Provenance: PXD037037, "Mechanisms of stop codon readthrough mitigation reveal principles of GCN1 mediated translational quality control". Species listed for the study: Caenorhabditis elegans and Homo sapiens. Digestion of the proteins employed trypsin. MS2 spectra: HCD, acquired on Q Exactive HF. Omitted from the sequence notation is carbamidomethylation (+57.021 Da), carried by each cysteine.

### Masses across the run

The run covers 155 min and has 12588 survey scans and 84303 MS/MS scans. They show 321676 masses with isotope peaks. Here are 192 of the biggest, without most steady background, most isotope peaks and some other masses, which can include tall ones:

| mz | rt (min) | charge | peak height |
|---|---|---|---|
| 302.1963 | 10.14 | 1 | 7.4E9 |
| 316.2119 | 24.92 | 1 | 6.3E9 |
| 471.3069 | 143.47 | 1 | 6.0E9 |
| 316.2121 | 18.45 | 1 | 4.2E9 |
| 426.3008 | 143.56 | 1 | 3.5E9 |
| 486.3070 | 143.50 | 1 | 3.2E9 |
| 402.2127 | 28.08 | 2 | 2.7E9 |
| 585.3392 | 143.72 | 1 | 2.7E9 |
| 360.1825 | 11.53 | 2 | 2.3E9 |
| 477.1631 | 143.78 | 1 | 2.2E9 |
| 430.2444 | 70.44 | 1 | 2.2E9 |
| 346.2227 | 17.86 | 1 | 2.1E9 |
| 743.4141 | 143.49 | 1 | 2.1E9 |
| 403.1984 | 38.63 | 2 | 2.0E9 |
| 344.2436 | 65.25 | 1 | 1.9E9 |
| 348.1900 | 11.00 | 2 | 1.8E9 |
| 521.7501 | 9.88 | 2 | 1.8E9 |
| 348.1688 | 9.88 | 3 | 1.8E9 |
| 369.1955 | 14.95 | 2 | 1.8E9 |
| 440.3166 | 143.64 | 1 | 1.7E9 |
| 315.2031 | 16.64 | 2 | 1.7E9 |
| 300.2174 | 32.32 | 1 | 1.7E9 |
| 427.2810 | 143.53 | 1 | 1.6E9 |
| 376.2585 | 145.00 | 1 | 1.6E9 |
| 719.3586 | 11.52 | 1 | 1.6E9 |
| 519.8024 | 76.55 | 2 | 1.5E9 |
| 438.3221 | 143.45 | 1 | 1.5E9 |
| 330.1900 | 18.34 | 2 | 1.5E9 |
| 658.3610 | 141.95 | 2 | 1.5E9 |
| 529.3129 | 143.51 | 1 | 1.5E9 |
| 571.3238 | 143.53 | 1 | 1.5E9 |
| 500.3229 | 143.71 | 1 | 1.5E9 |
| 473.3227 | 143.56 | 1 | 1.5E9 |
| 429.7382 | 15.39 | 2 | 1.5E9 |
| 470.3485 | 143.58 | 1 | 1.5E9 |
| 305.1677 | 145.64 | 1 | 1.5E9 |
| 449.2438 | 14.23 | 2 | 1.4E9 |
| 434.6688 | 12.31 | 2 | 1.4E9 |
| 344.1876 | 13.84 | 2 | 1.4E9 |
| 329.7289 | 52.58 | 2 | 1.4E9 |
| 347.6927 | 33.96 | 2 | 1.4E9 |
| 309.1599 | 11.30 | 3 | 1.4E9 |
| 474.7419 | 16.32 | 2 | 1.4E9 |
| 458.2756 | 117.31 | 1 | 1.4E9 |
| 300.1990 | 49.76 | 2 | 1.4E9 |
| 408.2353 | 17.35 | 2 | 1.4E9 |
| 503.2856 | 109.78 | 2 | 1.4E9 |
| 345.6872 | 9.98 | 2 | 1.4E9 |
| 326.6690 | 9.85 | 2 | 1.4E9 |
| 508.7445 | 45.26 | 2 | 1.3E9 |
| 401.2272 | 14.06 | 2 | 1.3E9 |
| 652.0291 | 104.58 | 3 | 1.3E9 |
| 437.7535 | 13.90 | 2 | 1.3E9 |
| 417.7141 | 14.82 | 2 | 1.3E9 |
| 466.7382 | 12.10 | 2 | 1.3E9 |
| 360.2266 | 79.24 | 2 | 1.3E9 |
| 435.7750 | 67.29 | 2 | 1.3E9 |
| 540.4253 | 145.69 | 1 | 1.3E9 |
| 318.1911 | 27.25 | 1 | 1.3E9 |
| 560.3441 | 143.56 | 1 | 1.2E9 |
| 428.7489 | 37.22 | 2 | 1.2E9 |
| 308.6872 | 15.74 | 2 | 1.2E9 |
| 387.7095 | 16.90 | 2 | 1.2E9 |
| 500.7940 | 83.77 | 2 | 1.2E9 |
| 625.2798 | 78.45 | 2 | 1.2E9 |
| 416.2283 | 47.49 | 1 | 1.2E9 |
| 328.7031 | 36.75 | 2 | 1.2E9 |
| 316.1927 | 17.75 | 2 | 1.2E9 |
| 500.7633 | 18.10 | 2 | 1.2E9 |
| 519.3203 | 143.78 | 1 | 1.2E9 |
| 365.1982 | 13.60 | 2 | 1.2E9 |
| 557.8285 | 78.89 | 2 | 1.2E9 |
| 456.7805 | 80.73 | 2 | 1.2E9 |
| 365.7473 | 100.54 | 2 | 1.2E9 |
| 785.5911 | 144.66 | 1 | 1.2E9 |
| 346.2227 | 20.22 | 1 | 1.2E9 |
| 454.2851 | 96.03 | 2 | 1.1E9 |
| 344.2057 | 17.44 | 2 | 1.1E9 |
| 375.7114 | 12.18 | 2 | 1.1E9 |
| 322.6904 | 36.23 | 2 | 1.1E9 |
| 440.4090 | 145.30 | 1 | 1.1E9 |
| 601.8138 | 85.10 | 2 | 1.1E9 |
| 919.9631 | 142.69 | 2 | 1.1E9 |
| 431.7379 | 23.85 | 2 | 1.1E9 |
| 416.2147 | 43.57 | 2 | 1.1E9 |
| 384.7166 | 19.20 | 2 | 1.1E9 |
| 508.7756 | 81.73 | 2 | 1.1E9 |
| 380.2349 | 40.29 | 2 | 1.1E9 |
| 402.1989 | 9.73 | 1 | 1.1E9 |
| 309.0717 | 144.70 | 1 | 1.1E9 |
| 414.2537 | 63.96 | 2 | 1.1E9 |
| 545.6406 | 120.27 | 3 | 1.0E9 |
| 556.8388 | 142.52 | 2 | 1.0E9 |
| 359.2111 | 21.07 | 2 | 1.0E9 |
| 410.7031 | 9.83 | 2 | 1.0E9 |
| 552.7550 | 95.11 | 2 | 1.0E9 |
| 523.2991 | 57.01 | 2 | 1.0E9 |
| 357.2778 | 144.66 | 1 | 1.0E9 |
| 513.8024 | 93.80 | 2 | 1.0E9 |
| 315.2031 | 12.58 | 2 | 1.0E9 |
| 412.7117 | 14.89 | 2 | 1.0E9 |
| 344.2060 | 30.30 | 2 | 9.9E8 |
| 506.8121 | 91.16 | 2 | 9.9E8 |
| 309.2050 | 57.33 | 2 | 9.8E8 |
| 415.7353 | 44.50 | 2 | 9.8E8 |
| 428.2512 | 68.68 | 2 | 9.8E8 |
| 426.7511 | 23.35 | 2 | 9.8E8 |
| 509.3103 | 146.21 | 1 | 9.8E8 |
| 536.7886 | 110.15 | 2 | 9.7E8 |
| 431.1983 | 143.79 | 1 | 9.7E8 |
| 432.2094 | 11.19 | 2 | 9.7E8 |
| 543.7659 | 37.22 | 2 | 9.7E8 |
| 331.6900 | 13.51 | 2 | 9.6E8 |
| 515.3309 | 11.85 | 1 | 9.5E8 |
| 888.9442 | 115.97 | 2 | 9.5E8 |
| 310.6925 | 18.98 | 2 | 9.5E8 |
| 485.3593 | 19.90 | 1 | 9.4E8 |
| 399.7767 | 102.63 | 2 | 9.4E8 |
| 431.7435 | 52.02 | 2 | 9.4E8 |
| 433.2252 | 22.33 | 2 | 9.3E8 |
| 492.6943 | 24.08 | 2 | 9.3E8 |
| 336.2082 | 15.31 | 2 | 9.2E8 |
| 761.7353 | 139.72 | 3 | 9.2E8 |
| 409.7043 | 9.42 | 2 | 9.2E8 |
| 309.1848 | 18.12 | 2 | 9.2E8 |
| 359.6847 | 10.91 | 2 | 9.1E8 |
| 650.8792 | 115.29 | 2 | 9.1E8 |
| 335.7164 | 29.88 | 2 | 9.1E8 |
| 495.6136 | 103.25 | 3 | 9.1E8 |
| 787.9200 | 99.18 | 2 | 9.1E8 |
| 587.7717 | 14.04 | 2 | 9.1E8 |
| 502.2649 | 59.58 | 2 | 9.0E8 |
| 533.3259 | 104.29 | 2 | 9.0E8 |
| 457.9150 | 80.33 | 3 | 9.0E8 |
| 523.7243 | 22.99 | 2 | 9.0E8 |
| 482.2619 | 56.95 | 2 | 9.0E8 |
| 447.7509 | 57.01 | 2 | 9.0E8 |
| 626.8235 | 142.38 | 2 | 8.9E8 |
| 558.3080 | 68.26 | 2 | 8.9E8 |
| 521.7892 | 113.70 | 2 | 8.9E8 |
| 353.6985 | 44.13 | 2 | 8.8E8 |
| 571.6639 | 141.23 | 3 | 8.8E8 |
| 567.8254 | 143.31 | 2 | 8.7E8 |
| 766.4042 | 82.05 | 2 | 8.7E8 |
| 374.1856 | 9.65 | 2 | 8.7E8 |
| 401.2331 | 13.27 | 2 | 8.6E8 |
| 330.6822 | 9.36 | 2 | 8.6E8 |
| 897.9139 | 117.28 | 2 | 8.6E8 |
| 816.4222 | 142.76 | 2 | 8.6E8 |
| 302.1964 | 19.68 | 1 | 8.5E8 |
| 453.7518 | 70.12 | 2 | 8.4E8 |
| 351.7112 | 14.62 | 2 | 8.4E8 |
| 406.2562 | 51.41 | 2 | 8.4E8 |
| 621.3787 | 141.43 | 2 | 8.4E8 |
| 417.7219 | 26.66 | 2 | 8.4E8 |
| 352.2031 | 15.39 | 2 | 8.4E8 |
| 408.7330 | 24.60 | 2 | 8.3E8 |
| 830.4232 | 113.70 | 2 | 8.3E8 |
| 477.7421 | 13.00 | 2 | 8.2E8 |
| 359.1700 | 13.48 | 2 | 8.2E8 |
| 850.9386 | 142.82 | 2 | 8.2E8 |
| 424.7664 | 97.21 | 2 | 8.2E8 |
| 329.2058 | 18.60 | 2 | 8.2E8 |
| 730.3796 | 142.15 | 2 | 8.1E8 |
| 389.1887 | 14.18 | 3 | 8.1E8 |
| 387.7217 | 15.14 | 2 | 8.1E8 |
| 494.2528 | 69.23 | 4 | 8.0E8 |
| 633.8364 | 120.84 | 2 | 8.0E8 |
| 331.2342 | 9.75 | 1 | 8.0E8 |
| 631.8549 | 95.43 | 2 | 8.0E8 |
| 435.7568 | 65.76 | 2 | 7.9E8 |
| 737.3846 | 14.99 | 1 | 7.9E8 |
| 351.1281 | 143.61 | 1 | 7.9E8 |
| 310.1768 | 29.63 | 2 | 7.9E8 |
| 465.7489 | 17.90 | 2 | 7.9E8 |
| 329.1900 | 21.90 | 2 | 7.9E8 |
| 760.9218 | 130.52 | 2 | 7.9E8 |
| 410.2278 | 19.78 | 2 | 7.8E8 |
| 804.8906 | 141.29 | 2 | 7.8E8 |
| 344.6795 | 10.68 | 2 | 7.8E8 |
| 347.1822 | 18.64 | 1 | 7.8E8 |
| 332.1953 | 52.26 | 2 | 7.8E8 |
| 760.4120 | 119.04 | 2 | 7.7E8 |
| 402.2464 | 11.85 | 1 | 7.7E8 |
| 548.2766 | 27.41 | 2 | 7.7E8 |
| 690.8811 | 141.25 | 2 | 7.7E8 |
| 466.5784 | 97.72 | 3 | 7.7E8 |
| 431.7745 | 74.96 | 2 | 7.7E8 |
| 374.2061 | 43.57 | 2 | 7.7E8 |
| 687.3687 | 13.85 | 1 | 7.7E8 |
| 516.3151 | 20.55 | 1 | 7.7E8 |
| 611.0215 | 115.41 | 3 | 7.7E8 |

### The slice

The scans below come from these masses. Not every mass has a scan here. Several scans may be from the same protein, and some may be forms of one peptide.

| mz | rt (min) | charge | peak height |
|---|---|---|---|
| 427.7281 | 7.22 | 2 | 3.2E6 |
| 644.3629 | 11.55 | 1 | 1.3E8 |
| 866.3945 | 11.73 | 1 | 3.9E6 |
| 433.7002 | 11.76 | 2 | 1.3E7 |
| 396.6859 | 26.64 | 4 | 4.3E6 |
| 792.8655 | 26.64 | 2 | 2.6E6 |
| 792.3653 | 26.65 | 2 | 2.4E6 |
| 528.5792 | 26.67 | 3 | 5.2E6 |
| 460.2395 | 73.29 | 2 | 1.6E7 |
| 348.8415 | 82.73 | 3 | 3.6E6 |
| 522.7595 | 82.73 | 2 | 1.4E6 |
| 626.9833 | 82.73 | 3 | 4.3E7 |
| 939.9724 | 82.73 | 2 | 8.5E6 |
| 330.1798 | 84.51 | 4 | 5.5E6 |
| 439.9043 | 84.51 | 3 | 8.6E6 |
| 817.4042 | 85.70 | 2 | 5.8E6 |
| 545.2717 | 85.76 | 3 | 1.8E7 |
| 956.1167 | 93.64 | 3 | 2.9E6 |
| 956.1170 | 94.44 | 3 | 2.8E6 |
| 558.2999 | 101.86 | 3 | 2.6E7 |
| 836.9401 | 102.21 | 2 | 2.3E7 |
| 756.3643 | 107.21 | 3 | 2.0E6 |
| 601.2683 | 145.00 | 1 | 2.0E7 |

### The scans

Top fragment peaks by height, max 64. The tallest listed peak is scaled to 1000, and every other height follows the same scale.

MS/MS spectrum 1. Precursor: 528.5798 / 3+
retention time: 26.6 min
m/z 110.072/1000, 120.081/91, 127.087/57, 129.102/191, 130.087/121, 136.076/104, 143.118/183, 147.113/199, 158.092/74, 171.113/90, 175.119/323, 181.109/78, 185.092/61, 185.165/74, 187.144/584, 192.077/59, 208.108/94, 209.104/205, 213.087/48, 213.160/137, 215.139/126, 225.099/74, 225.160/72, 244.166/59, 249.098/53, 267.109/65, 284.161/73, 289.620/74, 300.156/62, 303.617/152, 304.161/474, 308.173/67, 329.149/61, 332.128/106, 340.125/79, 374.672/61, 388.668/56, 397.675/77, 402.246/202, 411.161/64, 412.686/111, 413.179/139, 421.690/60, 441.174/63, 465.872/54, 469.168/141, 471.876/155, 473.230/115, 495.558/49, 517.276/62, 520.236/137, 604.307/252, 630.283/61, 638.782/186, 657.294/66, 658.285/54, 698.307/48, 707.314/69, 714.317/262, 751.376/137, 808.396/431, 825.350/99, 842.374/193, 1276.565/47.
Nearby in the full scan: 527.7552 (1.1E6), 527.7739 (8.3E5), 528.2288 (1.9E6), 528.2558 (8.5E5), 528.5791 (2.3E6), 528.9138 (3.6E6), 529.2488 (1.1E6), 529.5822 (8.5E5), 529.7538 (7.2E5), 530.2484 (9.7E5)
Ions assigned: 110.072 immonium H, 808.396 y7, 175.119 y1, 604.307 y5, 402.246 y3, 638.782 y11++, 143.118 a2, 471.876 y12+++, 469.168 int HSDE, 751.376 y6, 473.230 y8++, 120.081 immonium F, 171.113 b2, 340.125 int HSD, 158.092 y1-NH3, 707.314 y12++, 308.173 b3, 411.161 int AHSD, 517.276 y4, 388.668 b7++, 495.558 y13+++, 698.307 y12-H2O++, 1276.565 y11
Ranked matches:
#1 VAHSDEHGFSDQVR (99%)
From: 6-phosphofructo-2-kinase/fructose-2,6-bisphosphatase (pfkb-1.2, Q21122)

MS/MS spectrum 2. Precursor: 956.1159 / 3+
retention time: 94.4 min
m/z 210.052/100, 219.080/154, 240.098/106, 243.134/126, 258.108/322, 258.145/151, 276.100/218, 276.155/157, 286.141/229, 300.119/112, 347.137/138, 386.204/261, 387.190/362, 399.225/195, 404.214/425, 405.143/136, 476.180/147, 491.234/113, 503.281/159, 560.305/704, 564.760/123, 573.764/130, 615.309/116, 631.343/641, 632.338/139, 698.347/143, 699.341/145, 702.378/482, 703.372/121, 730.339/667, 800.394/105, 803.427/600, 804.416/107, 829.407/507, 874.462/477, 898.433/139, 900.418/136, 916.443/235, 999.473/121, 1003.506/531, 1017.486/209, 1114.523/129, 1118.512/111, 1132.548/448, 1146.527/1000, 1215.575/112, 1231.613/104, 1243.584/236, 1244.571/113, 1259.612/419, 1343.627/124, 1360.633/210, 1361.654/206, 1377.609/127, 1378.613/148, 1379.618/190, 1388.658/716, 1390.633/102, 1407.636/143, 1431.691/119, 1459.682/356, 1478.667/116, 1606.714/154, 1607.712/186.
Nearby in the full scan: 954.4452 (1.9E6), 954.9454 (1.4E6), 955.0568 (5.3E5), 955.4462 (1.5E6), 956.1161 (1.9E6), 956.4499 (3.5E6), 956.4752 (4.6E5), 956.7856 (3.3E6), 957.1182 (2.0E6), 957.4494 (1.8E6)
Ions assigned: 1146.527 b10, 1388.658 b12, 560.305 y5, 730.339 b6, 631.343 y6, 803.427 y8, 1003.506 y10, 829.407 b7, 702.378 y7, 874.462 y9, 1132.548 y11, 404.214 y3, 1259.612 b11, 387.190 y3-NH3, 1459.682 b13, 258.108 int QE, 386.204 y3-H2O, 1243.584 y12-NH3, 916.443 b8, 276.100 int M(ox)Q, 1360.633 b25++, 1017.486 b9, 1607.712 y15, 503.281 y4, 276.155 y2, 219.080 int AM(ox), 1606.714 b14, 258.145 y2-H2O, 476.180 int EAM(ox)Q, 1407.636 y13, 898.433 b8-H2O, 347.137 int AM(ox)Q, 405.143 int M(ox)QE, 573.764 b10++, 1114.523 y11-H2O, 243.134 int EI, 564.760 b10-H2O++, 999.473 b9-H2O, 1431.691 a13, 615.309 b5, 1478.667 y14, 1118.512 b20++, 240.098 int QE-H2O, 1231.613 a11, 1390.633 y13-NH3
Ranked matches:
#1 LRDTEDVSTEIEAM(ox)QEEATAAGVQEK (99%)
From: Isoform a of Facilitated glucose transporter protein 1 (fgt-1, O44827-2) (or a close relative)

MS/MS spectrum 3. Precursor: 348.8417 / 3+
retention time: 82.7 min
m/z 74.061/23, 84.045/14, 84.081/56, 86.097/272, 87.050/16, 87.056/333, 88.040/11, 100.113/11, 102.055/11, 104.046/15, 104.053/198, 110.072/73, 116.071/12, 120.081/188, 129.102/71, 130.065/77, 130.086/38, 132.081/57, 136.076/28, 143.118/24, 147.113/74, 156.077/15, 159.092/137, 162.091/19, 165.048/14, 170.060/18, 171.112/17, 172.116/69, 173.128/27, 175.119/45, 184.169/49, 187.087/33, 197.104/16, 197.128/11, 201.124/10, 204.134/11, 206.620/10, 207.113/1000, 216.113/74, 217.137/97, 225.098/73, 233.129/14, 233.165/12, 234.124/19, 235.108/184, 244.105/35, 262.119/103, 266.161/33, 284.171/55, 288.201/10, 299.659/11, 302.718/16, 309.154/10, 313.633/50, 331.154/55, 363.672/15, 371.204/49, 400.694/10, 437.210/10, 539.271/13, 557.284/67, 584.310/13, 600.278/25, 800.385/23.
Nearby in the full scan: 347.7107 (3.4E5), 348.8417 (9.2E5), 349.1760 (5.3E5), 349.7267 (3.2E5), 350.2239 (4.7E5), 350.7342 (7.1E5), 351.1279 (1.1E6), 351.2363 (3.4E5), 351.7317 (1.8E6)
Ions assigned: 86.097 immonium L/I, 104.053 immonium M, 159.092 immonium W, 217.137 a2, 147.113 y1, 110.072 immonium H, 129.102 y1-H2O, 557.284 y4, 84.081 immonium K-NH3, 284.171 y2, 371.204 y3, 130.086 y1-NH3, 266.161 y2-H2O, 74.061 y1++, 800.385 y6, 363.672 y5-NH3++, 539.271 y4-H2O, 400.694 y6++
Ranked matches:
#1 MLGWWSHK (99%)
From: Kynureninase (kynu-1, Q18026)

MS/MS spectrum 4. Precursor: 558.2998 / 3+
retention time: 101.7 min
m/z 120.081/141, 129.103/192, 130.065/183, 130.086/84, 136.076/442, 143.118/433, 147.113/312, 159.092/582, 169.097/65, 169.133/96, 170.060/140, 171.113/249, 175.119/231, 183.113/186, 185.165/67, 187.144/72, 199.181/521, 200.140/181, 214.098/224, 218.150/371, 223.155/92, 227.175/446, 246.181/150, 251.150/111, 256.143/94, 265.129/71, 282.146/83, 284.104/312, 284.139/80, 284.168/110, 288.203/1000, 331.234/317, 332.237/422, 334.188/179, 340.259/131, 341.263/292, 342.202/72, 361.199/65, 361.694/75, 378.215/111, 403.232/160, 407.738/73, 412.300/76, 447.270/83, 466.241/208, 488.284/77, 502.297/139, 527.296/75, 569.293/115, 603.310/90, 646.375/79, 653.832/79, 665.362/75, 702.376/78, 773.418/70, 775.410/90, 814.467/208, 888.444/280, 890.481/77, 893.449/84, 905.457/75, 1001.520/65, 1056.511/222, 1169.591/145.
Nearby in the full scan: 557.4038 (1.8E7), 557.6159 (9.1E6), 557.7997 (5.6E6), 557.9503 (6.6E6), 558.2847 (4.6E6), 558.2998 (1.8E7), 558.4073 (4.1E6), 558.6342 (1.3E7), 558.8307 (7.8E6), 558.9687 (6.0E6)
Ions assigned: 288.203 y2, 136.076 immonium Y, 143.118 a2, 171.113 b2, 175.119 y1, 1056.511 y8, 334.188 int PVH, 403.232 y3, 1169.591 y9, 502.297 y4, 893.449 y7, 447.270 int PVHL, 653.832 y10++, 665.362 y5
Ranked matches:
#1 VAPVHLYNNYVDIR (99%)
From: Kynureninase (kynu-1, Q18026)

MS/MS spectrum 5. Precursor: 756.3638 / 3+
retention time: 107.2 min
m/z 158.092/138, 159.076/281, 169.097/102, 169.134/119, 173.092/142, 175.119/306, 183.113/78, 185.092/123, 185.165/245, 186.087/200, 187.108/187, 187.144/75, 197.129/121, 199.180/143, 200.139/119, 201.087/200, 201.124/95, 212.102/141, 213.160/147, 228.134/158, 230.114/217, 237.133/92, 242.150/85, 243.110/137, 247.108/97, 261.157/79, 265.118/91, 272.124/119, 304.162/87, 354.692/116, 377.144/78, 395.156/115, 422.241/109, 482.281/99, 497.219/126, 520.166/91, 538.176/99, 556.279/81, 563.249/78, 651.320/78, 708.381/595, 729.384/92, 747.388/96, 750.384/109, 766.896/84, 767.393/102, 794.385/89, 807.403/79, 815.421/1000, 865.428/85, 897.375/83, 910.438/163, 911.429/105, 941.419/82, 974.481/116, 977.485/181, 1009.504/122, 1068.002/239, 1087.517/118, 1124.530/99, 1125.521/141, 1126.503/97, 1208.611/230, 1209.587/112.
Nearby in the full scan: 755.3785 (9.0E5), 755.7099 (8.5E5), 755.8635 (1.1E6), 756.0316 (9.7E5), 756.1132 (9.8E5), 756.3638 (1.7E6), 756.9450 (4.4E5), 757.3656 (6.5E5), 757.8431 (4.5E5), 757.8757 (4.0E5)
Ions assigned: 815.421 y14++, 175.119 y1, 1208.611 y10, 158.092 y1-NH3, 422.241 int PPLN, 767.393 y13++ isotope, 538.176 b5, 520.166 b5-H2O, 304.162 y2, 766.896 y13++, 556.279 y9++
Ranked matches:
#1 SN(deam)GYDVPPLNPHSIQVNEER as its M+1 isotope (85%)
From: Na(+)/H(+) exchange regulatory cofactor-like protein nrfl-1 (nrfl-1, G5EDM4)

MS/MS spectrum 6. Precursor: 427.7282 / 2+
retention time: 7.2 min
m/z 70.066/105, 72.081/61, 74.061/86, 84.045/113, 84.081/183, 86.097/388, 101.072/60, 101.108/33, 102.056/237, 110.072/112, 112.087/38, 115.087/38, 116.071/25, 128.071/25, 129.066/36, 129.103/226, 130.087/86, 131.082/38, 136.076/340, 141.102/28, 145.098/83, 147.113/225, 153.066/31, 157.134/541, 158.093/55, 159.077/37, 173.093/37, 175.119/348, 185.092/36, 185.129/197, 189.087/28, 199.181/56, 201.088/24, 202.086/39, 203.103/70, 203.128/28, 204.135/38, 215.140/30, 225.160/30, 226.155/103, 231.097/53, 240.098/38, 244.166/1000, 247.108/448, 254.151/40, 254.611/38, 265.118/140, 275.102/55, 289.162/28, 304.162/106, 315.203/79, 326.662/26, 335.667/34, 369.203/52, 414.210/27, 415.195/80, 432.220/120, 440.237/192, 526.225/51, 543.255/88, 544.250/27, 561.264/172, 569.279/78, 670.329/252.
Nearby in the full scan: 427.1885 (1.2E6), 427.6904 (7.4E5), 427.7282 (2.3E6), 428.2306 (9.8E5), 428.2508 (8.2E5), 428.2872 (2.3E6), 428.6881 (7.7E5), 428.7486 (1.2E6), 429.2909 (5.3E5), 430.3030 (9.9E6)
Ions assigned: 157.134 a2, 86.097 immonium L/I, 175.119 y1, 670.329 y6, 102.056 immonium E, 185.129 b2, 440.237 y4, 84.045 immonium E-H2O, 110.072 immonium H, 74.061 immonium T, 569.279 y5, 158.093 y1-NH3, 369.203 y3, 112.087 immonium R-NH3, 335.667 y6++, 326.662 y6-H2O++
Ranked matches:
#1 AITEAGHR (95%)
From: Kynureninase (kynu-1, Q18026)

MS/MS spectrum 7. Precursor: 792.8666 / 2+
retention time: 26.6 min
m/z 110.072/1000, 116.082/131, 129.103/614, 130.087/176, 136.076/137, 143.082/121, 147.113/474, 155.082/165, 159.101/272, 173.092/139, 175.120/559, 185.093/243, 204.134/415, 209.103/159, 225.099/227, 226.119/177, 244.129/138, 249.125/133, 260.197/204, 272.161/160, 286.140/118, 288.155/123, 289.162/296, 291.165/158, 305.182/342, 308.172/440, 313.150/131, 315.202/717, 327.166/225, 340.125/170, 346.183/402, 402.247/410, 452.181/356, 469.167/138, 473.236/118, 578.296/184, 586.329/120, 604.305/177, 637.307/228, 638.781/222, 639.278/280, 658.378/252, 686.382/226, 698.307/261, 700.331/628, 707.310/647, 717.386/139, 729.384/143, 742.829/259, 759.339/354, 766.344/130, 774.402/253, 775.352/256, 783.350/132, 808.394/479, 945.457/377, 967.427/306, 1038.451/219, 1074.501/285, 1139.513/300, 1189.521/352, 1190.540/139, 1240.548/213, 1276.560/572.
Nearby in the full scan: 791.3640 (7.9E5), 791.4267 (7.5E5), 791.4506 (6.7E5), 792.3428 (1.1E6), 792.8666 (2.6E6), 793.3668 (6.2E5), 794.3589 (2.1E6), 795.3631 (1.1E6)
Ions assigned: 110.072 immonium H, 707.310 y12++, 1276.560 y11, 175.120 y1, 808.394 y7, 308.172 b3, 402.247 y3, 945.457 y8, 1189.521 y10, 1074.501 y9, 639.278 b6, 698.307 y12-H2O++, 742.829 y13++, 638.781 y11++, 604.305 y5, 340.125 int HSD, 469.167 int HSDE, 783.350 precursor-H2O++, 473.236 y8++
Ranked matches:
#1 VAHSDEHGFSDQVR as its M+1 isotope (99%)
From: 6-phosphofructo-2-kinase/fructose-2,6-bisphosphatase (pfkb-1.2, Q21122)

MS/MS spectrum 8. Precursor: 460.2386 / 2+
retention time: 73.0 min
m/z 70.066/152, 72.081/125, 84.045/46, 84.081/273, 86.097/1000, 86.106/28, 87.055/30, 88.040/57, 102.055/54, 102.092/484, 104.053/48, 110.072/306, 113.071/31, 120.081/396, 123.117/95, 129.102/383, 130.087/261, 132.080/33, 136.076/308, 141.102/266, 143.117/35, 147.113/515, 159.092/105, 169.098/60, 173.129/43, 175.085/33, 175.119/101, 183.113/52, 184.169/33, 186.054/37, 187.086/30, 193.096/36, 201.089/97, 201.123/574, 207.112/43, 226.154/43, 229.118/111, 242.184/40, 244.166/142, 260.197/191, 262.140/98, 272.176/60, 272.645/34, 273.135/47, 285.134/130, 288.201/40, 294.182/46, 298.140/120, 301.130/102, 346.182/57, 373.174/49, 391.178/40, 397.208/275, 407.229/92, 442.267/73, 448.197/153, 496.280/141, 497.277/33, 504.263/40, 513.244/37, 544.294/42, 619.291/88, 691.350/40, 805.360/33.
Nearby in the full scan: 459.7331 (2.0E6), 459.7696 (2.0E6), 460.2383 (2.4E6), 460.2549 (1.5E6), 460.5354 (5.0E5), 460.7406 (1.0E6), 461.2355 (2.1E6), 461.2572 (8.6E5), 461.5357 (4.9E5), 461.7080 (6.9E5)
Ions assigned: 86.097 immonium L/I, 201.123 a2, 147.113 y1, 120.081 immonium F, 129.102 y1-H2O, 136.076 immonium Y, 110.072 immonium H, 84.081 immonium K-NH3, 130.087 y1-NH3, 448.197 int FHY, 70.066 immonium P, 244.166 y2, 285.134 int FH, 229.118 b2, 301.130 int HY, 407.229 y3, 346.182 y5++, 88.040 a1, 273.135 int HY-CO, 226.154 y2-H2O, 691.350 y5, 513.244 b4, 272.645 y4++
Ranked matches:
#1 DLFHYPK (98%)
From: Kynureninase (kynu-1, Q18026)

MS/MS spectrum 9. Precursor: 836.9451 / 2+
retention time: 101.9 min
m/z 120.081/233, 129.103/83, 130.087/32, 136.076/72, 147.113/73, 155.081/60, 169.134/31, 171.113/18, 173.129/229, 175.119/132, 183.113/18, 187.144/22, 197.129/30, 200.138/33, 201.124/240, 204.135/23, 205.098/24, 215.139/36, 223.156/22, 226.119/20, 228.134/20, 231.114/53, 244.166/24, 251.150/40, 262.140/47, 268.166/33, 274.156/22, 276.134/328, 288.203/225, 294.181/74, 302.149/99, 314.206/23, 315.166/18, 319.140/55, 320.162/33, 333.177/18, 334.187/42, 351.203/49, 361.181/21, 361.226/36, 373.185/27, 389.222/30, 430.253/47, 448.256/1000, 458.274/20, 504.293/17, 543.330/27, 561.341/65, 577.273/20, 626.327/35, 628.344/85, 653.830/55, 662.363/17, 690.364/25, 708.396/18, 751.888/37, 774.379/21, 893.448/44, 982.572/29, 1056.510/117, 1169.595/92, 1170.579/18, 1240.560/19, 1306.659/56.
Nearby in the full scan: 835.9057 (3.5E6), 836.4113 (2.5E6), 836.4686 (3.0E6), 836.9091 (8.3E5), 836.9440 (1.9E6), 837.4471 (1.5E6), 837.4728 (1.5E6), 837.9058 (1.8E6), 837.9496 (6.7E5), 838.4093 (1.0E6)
Same neutral mass as scan 4, at another charge and at about the same time. Shared peaks include scan 4's b2, y1, y2, y7, y8, y9 and y10++.
Ions assigned: 288.203 y2, 175.119 y1, 1056.510 y8, 1169.595 y9, 136.076 immonium Y, 1306.659 y10, 653.830 y10++, 893.448 y7, 751.888 y12++, 268.166 b3, 171.113 b2, 504.293 b5
Ranked matches:
#1 VAPVHLYNNYVDIR (99%)
From: Kynureninase (kynu-1, Q18026)

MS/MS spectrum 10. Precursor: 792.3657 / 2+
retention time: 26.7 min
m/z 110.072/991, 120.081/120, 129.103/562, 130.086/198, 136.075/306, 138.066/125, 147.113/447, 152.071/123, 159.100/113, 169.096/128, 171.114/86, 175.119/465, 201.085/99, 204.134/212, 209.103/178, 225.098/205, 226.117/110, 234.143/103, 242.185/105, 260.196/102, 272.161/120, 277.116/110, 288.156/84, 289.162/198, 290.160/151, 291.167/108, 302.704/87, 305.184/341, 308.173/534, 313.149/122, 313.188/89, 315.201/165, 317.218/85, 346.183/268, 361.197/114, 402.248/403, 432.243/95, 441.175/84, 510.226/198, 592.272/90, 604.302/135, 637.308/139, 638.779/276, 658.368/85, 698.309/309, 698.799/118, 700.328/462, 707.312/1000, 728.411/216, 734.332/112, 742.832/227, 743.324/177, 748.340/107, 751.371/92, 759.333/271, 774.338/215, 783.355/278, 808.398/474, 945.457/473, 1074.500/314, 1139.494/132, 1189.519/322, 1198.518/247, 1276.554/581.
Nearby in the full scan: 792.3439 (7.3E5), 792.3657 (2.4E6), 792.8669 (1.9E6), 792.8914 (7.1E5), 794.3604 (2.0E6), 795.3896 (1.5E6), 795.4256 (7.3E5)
Same neutral mass as scan 1, at another charge and at about the same time. Shared peaks include scan 1's y1, y3, y5, y6, y7, y11, y11++ and y12++.
Ions assigned: 707.312 y12++, 110.072 immonium H, 1276.554 y11, 308.173 b3, 808.398 y7, 945.457 y8, 175.119 y1, 402.248 y3, 1189.519 y10, 1074.500 y9, 698.309 y12-H2O++, 783.355 precursor-H2O++, 638.779 y11++, 742.832 y13++, 225.098 int HS, 510.226 b5, 209.103 int AH, 290.160 b3-H2O, 604.302 y5, 120.081 immonium F, 698.799 y12-NH3++, 751.371 y6, 171.114 b2
Ranked matches:
#1 VAHSDEHGFSDQVR (99%)
From: 6-phosphofructo-2-kinase/fructose-2,6-bisphosphatase (pfkb-1.2, Q21122)

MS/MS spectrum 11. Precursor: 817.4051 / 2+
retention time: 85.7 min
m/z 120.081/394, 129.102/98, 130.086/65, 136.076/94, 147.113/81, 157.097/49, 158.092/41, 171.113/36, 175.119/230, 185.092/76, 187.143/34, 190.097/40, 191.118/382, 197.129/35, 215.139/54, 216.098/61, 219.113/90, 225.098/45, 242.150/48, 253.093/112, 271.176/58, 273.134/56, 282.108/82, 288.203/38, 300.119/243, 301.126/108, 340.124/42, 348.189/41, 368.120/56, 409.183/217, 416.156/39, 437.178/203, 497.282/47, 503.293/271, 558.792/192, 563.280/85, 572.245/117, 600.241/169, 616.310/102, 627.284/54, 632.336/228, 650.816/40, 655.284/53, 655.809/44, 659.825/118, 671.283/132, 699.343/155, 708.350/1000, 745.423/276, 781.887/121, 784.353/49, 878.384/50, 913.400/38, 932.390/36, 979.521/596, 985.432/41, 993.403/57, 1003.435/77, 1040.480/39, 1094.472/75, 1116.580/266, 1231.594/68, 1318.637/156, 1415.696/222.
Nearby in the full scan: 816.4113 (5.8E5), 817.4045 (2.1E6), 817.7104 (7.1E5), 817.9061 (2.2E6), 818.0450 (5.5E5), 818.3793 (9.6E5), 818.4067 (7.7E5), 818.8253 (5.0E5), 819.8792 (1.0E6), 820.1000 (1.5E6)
Ions assigned: 708.350 y12++, 979.521 y8, 120.081 immonium F, 191.118 a2, 745.423 y6, 503.293 y4, 1116.580 y9, 300.119 int PSD, 175.119 y1, 632.336 y5, 1415.696 y12, 437.178 int PSDH, 558.792 y9++, 600.241 int PSDHY, 1318.637 y11, 699.343 y12-H2O++, 671.283 int PSDHYA, 781.887 y13++, 659.825 y11++, 253.093 int DH, 616.310 y10++, 136.076 immonium Y, 219.113 b2, 282.108 int PSD-H2O, 185.092 int PS, 1231.594 y10, 216.098 int SQ, 271.176 y2-NH3, 627.284 a6, 655.284 b6, 157.097 int PS-CO, 242.150 int QI, 225.098 int DH-CO, 340.124 int SDH, 158.092 y1-NH3, 650.816 y11-H2O++, 416.156 int DHY, 288.203 y2
Ranked matches:
#1 AFPSDHYAIESQIR (99%)
From: Kynureninase (kynu-1, Q18026)

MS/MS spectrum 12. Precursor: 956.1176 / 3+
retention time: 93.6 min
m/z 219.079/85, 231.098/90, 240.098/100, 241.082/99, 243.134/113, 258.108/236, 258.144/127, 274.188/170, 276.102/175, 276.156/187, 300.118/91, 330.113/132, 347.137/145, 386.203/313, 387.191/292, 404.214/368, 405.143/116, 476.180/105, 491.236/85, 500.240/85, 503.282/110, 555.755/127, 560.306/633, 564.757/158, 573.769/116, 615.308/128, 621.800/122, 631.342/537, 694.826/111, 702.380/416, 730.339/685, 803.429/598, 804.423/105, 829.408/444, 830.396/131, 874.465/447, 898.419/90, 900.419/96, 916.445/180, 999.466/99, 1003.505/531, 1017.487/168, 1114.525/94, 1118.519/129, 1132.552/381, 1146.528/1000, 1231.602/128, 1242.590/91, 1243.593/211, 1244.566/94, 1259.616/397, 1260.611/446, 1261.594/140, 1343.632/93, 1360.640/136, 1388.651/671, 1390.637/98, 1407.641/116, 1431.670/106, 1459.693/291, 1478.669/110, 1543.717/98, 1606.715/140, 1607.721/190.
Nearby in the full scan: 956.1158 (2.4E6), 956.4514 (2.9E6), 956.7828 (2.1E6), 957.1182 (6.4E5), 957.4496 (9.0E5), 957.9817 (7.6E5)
The same precursor as scan 2. The peaks in common include scan 2's y7, y8, y9, y10, y11, y13, y14 and y15.
Ions assigned: 1146.528 b10, 730.339 b6, 1388.651 b12, 560.306 y5, 803.429 y8, 631.342 y6, 1003.505 y10, 874.465 y9, 1260.611 y12, 829.408 b7, 702.380 y7, 1259.616 b11, 1132.552 y11, 404.214 y3, 386.203 y3-H2O, 387.191 y3-NH3, 1459.693 b13, 258.108 int QE, 1243.593 y12-NH3, 1607.721 y15, 276.156 y2, 916.445 b8, 276.102 int M(ox)Q, 1017.487 b9, 564.757 b10-H2O++, 347.137 int AM(ox)Q, 1606.715 b14, 615.308 b5, 258.144 y2-H2O, 621.800 b11-NH3++, 573.769 b10++, 405.143 int M(ox)QE, 1407.641 y13, 243.134 int EI, 694.826 b12++, 1478.669 y14, 503.282 y4, 476.180 int EAM(ox)Q, 240.098 int QE-H2O, 999.466 b9-H2O, 1114.525 y11-H2O, 1242.590 b11-NH3, 231.098 int TE, 898.419 b8-H2O, 219.079 int AM(ox), 500.240 b9-H2O++
Ranked matches:
#1 LRDTEDVSTEIEAM(ox)QEEATAAGVQEK (99%)
From: Isoform a of Facilitated glucose transporter protein 1 (fgt-1, O44827-2) (or a close relative)

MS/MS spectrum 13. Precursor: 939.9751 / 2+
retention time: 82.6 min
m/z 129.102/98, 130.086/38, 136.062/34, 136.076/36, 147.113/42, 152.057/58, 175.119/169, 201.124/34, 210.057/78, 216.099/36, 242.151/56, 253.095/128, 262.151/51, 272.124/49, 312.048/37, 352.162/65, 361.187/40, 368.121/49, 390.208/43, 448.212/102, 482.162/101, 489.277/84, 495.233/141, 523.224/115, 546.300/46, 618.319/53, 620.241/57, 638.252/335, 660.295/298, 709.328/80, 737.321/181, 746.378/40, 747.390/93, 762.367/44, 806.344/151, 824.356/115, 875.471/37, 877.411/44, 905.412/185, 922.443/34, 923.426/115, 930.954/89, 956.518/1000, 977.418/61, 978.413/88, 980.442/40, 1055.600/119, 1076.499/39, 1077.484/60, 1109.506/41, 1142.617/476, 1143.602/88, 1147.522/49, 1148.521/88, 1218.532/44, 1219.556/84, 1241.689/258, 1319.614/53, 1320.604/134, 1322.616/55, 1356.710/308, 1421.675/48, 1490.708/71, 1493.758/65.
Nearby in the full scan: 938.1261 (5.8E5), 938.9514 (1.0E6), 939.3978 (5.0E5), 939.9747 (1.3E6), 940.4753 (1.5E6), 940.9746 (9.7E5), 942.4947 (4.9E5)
Ions assigned: 956.518 y8, 1142.617 y10, 638.252 b6, 1356.710 y12, 1241.689 y11, 905.412 b9-H2O, 737.321 b7, 175.119 y1, 806.344 b8-H2O, 495.233 a5, 253.095 int DH, 523.224 b5, 923.426 b9, 824.356 b8, 482.162 int NDHD, 129.102 a2, 747.390 y13++, 930.954 precursor-H2O++, 489.277 y4, 709.328 a7, 1493.758 y13, 352.162 int HDV, 620.241 b6-H2O, 242.151 int LQ, 618.319 y5, 262.151 y2, 368.121 int DHD, 390.208 y3, 746.378 y6, 216.099 int QS
Ranked matches:
#1 GVNDHDVSVPLQEVQSR (99%)
From: Isoform a of Facilitated glucose transporter protein 1 (fgt-1, O44827-2)
Apparently also in the isolation window: GSSGVGLTAAVTTDPDSGER [z=2] - 448.212 y4, 660.295 y6, 977.418 y9, 1147.522 y11, 1319.614 y13

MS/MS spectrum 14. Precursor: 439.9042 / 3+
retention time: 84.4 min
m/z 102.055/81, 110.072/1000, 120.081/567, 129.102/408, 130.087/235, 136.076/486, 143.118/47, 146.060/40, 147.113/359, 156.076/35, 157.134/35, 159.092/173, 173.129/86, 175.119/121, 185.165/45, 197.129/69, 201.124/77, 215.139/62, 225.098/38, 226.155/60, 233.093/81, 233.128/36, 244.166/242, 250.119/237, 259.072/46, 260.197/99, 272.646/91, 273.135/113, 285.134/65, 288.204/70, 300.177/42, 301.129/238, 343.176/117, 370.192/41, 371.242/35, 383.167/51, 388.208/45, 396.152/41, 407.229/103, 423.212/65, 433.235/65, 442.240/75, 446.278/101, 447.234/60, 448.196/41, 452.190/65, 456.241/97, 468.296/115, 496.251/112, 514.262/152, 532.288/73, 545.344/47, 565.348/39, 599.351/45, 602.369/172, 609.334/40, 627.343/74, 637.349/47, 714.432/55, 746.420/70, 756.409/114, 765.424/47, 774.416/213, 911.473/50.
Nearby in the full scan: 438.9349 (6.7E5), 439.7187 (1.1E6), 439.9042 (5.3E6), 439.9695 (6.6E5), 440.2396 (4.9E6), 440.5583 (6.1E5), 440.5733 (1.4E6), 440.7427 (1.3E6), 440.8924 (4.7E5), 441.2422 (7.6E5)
Against scan 8, the neutral mass is about 398.23 Da heavier. Recurring here: that scan's y1, y2, y3 and y4++. Moved by the same mass: scan 8's b2 to 627.343 (b5 here), b4 to 911.473 (b7 here).
Ions assigned: 110.072 immonium H, 120.081 immonium F, 136.076 immonium Y, 129.102 y1-H2O, 147.113 y1, 244.166 y2, 301.129 int HY, 130.087 y1-NH3, 774.416 b6, 514.262 b4, 756.409 b6-H2O, 273.135 int HY-CO, 496.251 b4-H2O, 407.229 y3, 456.241 b7++, 272.646 y4++, 102.055 a1, 627.343 b5, 532.288 int RDLF, 746.420 a6, 285.134 int FH, 215.139 a2, 447.234 b7-H2O++, 226.155 y2-H2O, 911.473 b7, 599.351 a5, 448.196 int FHY, 609.334 b5-H2O, 371.242 a3
Ranked matches:
#1 EIRDLFHYPK (99%)
From: Kynureninase (kynu-1, Q18026)
Apparently also in the isolation window: NYGVWLK [z=2] - 260.197 y2, 446.278 y3, 545.344 y4, 602.369 y5, 765.424 y6

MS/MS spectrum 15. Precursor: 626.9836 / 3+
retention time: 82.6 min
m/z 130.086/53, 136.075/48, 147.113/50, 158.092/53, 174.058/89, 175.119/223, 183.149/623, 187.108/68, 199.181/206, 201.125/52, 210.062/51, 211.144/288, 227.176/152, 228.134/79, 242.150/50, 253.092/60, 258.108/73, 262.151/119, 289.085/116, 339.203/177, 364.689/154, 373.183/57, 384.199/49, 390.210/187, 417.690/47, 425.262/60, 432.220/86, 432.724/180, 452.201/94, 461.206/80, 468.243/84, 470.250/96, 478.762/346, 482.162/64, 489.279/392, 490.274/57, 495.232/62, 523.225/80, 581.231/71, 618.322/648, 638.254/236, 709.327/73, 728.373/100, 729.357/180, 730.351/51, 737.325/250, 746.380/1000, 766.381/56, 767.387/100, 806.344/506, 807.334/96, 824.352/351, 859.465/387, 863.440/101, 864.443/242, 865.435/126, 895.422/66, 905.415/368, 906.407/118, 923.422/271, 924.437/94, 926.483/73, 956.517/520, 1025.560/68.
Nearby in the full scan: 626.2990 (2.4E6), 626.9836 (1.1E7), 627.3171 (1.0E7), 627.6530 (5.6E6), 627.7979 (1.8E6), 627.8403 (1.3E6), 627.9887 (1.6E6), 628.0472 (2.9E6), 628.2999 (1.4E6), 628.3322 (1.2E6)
The same neutral mass as scan 13, at another charge and at about the same time. The peaks in common include scan 13's b9, y1, y2, y3, y4, y5, y6 and y8.
Ions assigned: 746.380 y6, 618.322 y5, 183.149 int PL-CO, 956.517 y8, 806.344 b8-H2O, 489.279 y4, 859.465 y7, 905.415 b9-H2O, 824.352 b8, 478.762 y8++, 211.144 int PL, 923.422 b9, 737.325 b7, 638.254 b6, 175.119 y1, 390.210 y3, 729.357 y6-NH3, 339.203 int PLQ, 364.689 y6-H2O++, 262.151 y2, 728.373 y6-H2O, 807.334 b8-NH3, 470.250 y8-NH3++, 468.243 int PLQE, 523.225 b5, 228.134 int VQ, 258.108 int QE, 709.327 a7, 187.108 int VS, 895.422 a9, 482.162 int NDHD, 495.232 a5, 253.092 int DH, 373.183 y3-NH3, 158.092 y1-NH3, 242.150 int LQ
Ranked matches:
#1 GVNDHDVSVPLQEVQSR (99%)
From: Isoform a of Facilitated glucose transporter protein 1 (fgt-1, O44827-2)

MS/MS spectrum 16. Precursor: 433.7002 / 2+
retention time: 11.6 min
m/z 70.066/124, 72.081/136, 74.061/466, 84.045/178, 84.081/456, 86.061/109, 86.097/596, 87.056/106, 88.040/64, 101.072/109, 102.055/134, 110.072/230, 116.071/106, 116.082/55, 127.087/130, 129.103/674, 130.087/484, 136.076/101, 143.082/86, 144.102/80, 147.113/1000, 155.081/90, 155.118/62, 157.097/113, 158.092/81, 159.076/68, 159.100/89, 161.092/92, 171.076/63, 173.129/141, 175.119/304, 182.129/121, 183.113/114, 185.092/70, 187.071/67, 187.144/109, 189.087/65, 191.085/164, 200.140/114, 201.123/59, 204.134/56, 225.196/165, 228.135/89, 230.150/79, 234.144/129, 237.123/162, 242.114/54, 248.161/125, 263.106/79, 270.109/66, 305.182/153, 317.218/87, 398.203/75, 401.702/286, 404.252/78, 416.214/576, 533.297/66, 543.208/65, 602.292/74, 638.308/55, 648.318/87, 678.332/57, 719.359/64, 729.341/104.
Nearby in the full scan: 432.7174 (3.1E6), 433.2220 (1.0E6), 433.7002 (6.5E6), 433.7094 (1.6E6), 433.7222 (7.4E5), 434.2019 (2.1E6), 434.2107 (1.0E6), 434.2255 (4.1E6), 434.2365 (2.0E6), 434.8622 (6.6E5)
Ions assigned: 147.113 y1, 129.103 y1-H2O, 86.097 immonium L/I, 130.087 y1-NH3, 84.081 immonium K-NH3, 401.702 precursor-CH4SO++, 84.045 immonium E-H2O, 191.085 a2, 102.055 immonium E, 155.081 b2-CH4SO, 317.218 y3, 648.318 y6, 404.252 y4, 533.297 y5, 270.109 b3-CH4SO, 543.208 b6-CH4SO, 88.040 immonium D, 719.359 y7
Ranked matches:
#1 M(ox)ADESGIK (99%)
From: Kynureninase (kynu-1, Q18026)

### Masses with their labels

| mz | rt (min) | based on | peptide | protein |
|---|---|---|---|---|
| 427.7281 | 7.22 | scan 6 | AITEAGHR | kynu-1 |
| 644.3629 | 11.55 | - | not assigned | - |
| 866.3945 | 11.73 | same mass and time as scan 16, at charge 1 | M(ox)ADESGIK | kynu-1 |
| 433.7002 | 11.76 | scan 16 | M(ox)ADESGIK | kynu-1 |
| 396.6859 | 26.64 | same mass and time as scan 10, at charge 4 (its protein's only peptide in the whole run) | VAHSDEHGFSDQVR | pfkb-1.2 (rests on one peptide) |
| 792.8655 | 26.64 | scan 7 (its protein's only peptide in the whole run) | VAHSDEHGFSDQVR as its M+1 isotope | pfkb-1.2 (rests on one peptide) |
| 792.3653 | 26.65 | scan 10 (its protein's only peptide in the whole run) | VAHSDEHGFSDQVR | pfkb-1.2 (rests on one peptide) |
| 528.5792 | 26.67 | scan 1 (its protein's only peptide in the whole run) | VAHSDEHGFSDQVR | pfkb-1.2 (rests on one peptide) |
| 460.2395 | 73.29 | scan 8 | DLFHYPK | kynu-1 |
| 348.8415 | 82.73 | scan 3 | MLGWWSHK | kynu-1 |
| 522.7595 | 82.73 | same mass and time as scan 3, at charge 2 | MLGWWSHK | kynu-1 |
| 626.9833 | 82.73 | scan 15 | GVNDHDVSVPLQEVQSR | fgt-1 |
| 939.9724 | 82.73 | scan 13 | GVNDHDVSVPLQEVQSR | fgt-1 |
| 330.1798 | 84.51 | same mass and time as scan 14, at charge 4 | EIRDLFHYPK | kynu-1 |
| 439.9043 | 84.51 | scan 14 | EIRDLFHYPK | kynu-1 |
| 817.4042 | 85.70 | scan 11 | AFPSDHYAIESQIR | kynu-1 |
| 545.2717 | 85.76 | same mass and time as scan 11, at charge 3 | AFPSDHYAIESQIR | kynu-1 |
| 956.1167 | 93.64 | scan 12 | LRDTEDVSTEIEAM(ox)QEEATAAGVQEK | fgt-1 (or a close relative) |
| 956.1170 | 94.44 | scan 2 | LRDTEDVSTEIEAM(ox)QEEATAAGVQEK | fgt-1 (or a close relative) |
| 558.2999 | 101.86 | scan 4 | VAPVHLYNNYVDIR | kynu-1 |
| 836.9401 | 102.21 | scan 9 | VAPVHLYNNYVDIR | kynu-1 |
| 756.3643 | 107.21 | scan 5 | SN(deam)GYDVPPLNPHSIQVNEER as its M+1 isotope | nrfl-1 |
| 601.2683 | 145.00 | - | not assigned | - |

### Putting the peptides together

- Scans 2, 12, 13 and 15: 2 peptides of Isoform a of Facilitated glucose transporter protein 1 (fgt-1, O44827-2). These scans cover residues 2-18 and 247-272 of its 492 residues. 1 of the peptides could also come from a close relative.
- Scans 3, 4, 6, 8, 9, 11, 14 and 16: 7 peptides of Kynureninase (kynu-1, Q18026). These scans cover residues 28-35, 54-63, 177-190, 248-255, 315-322 and 449-462 of its 478 residues.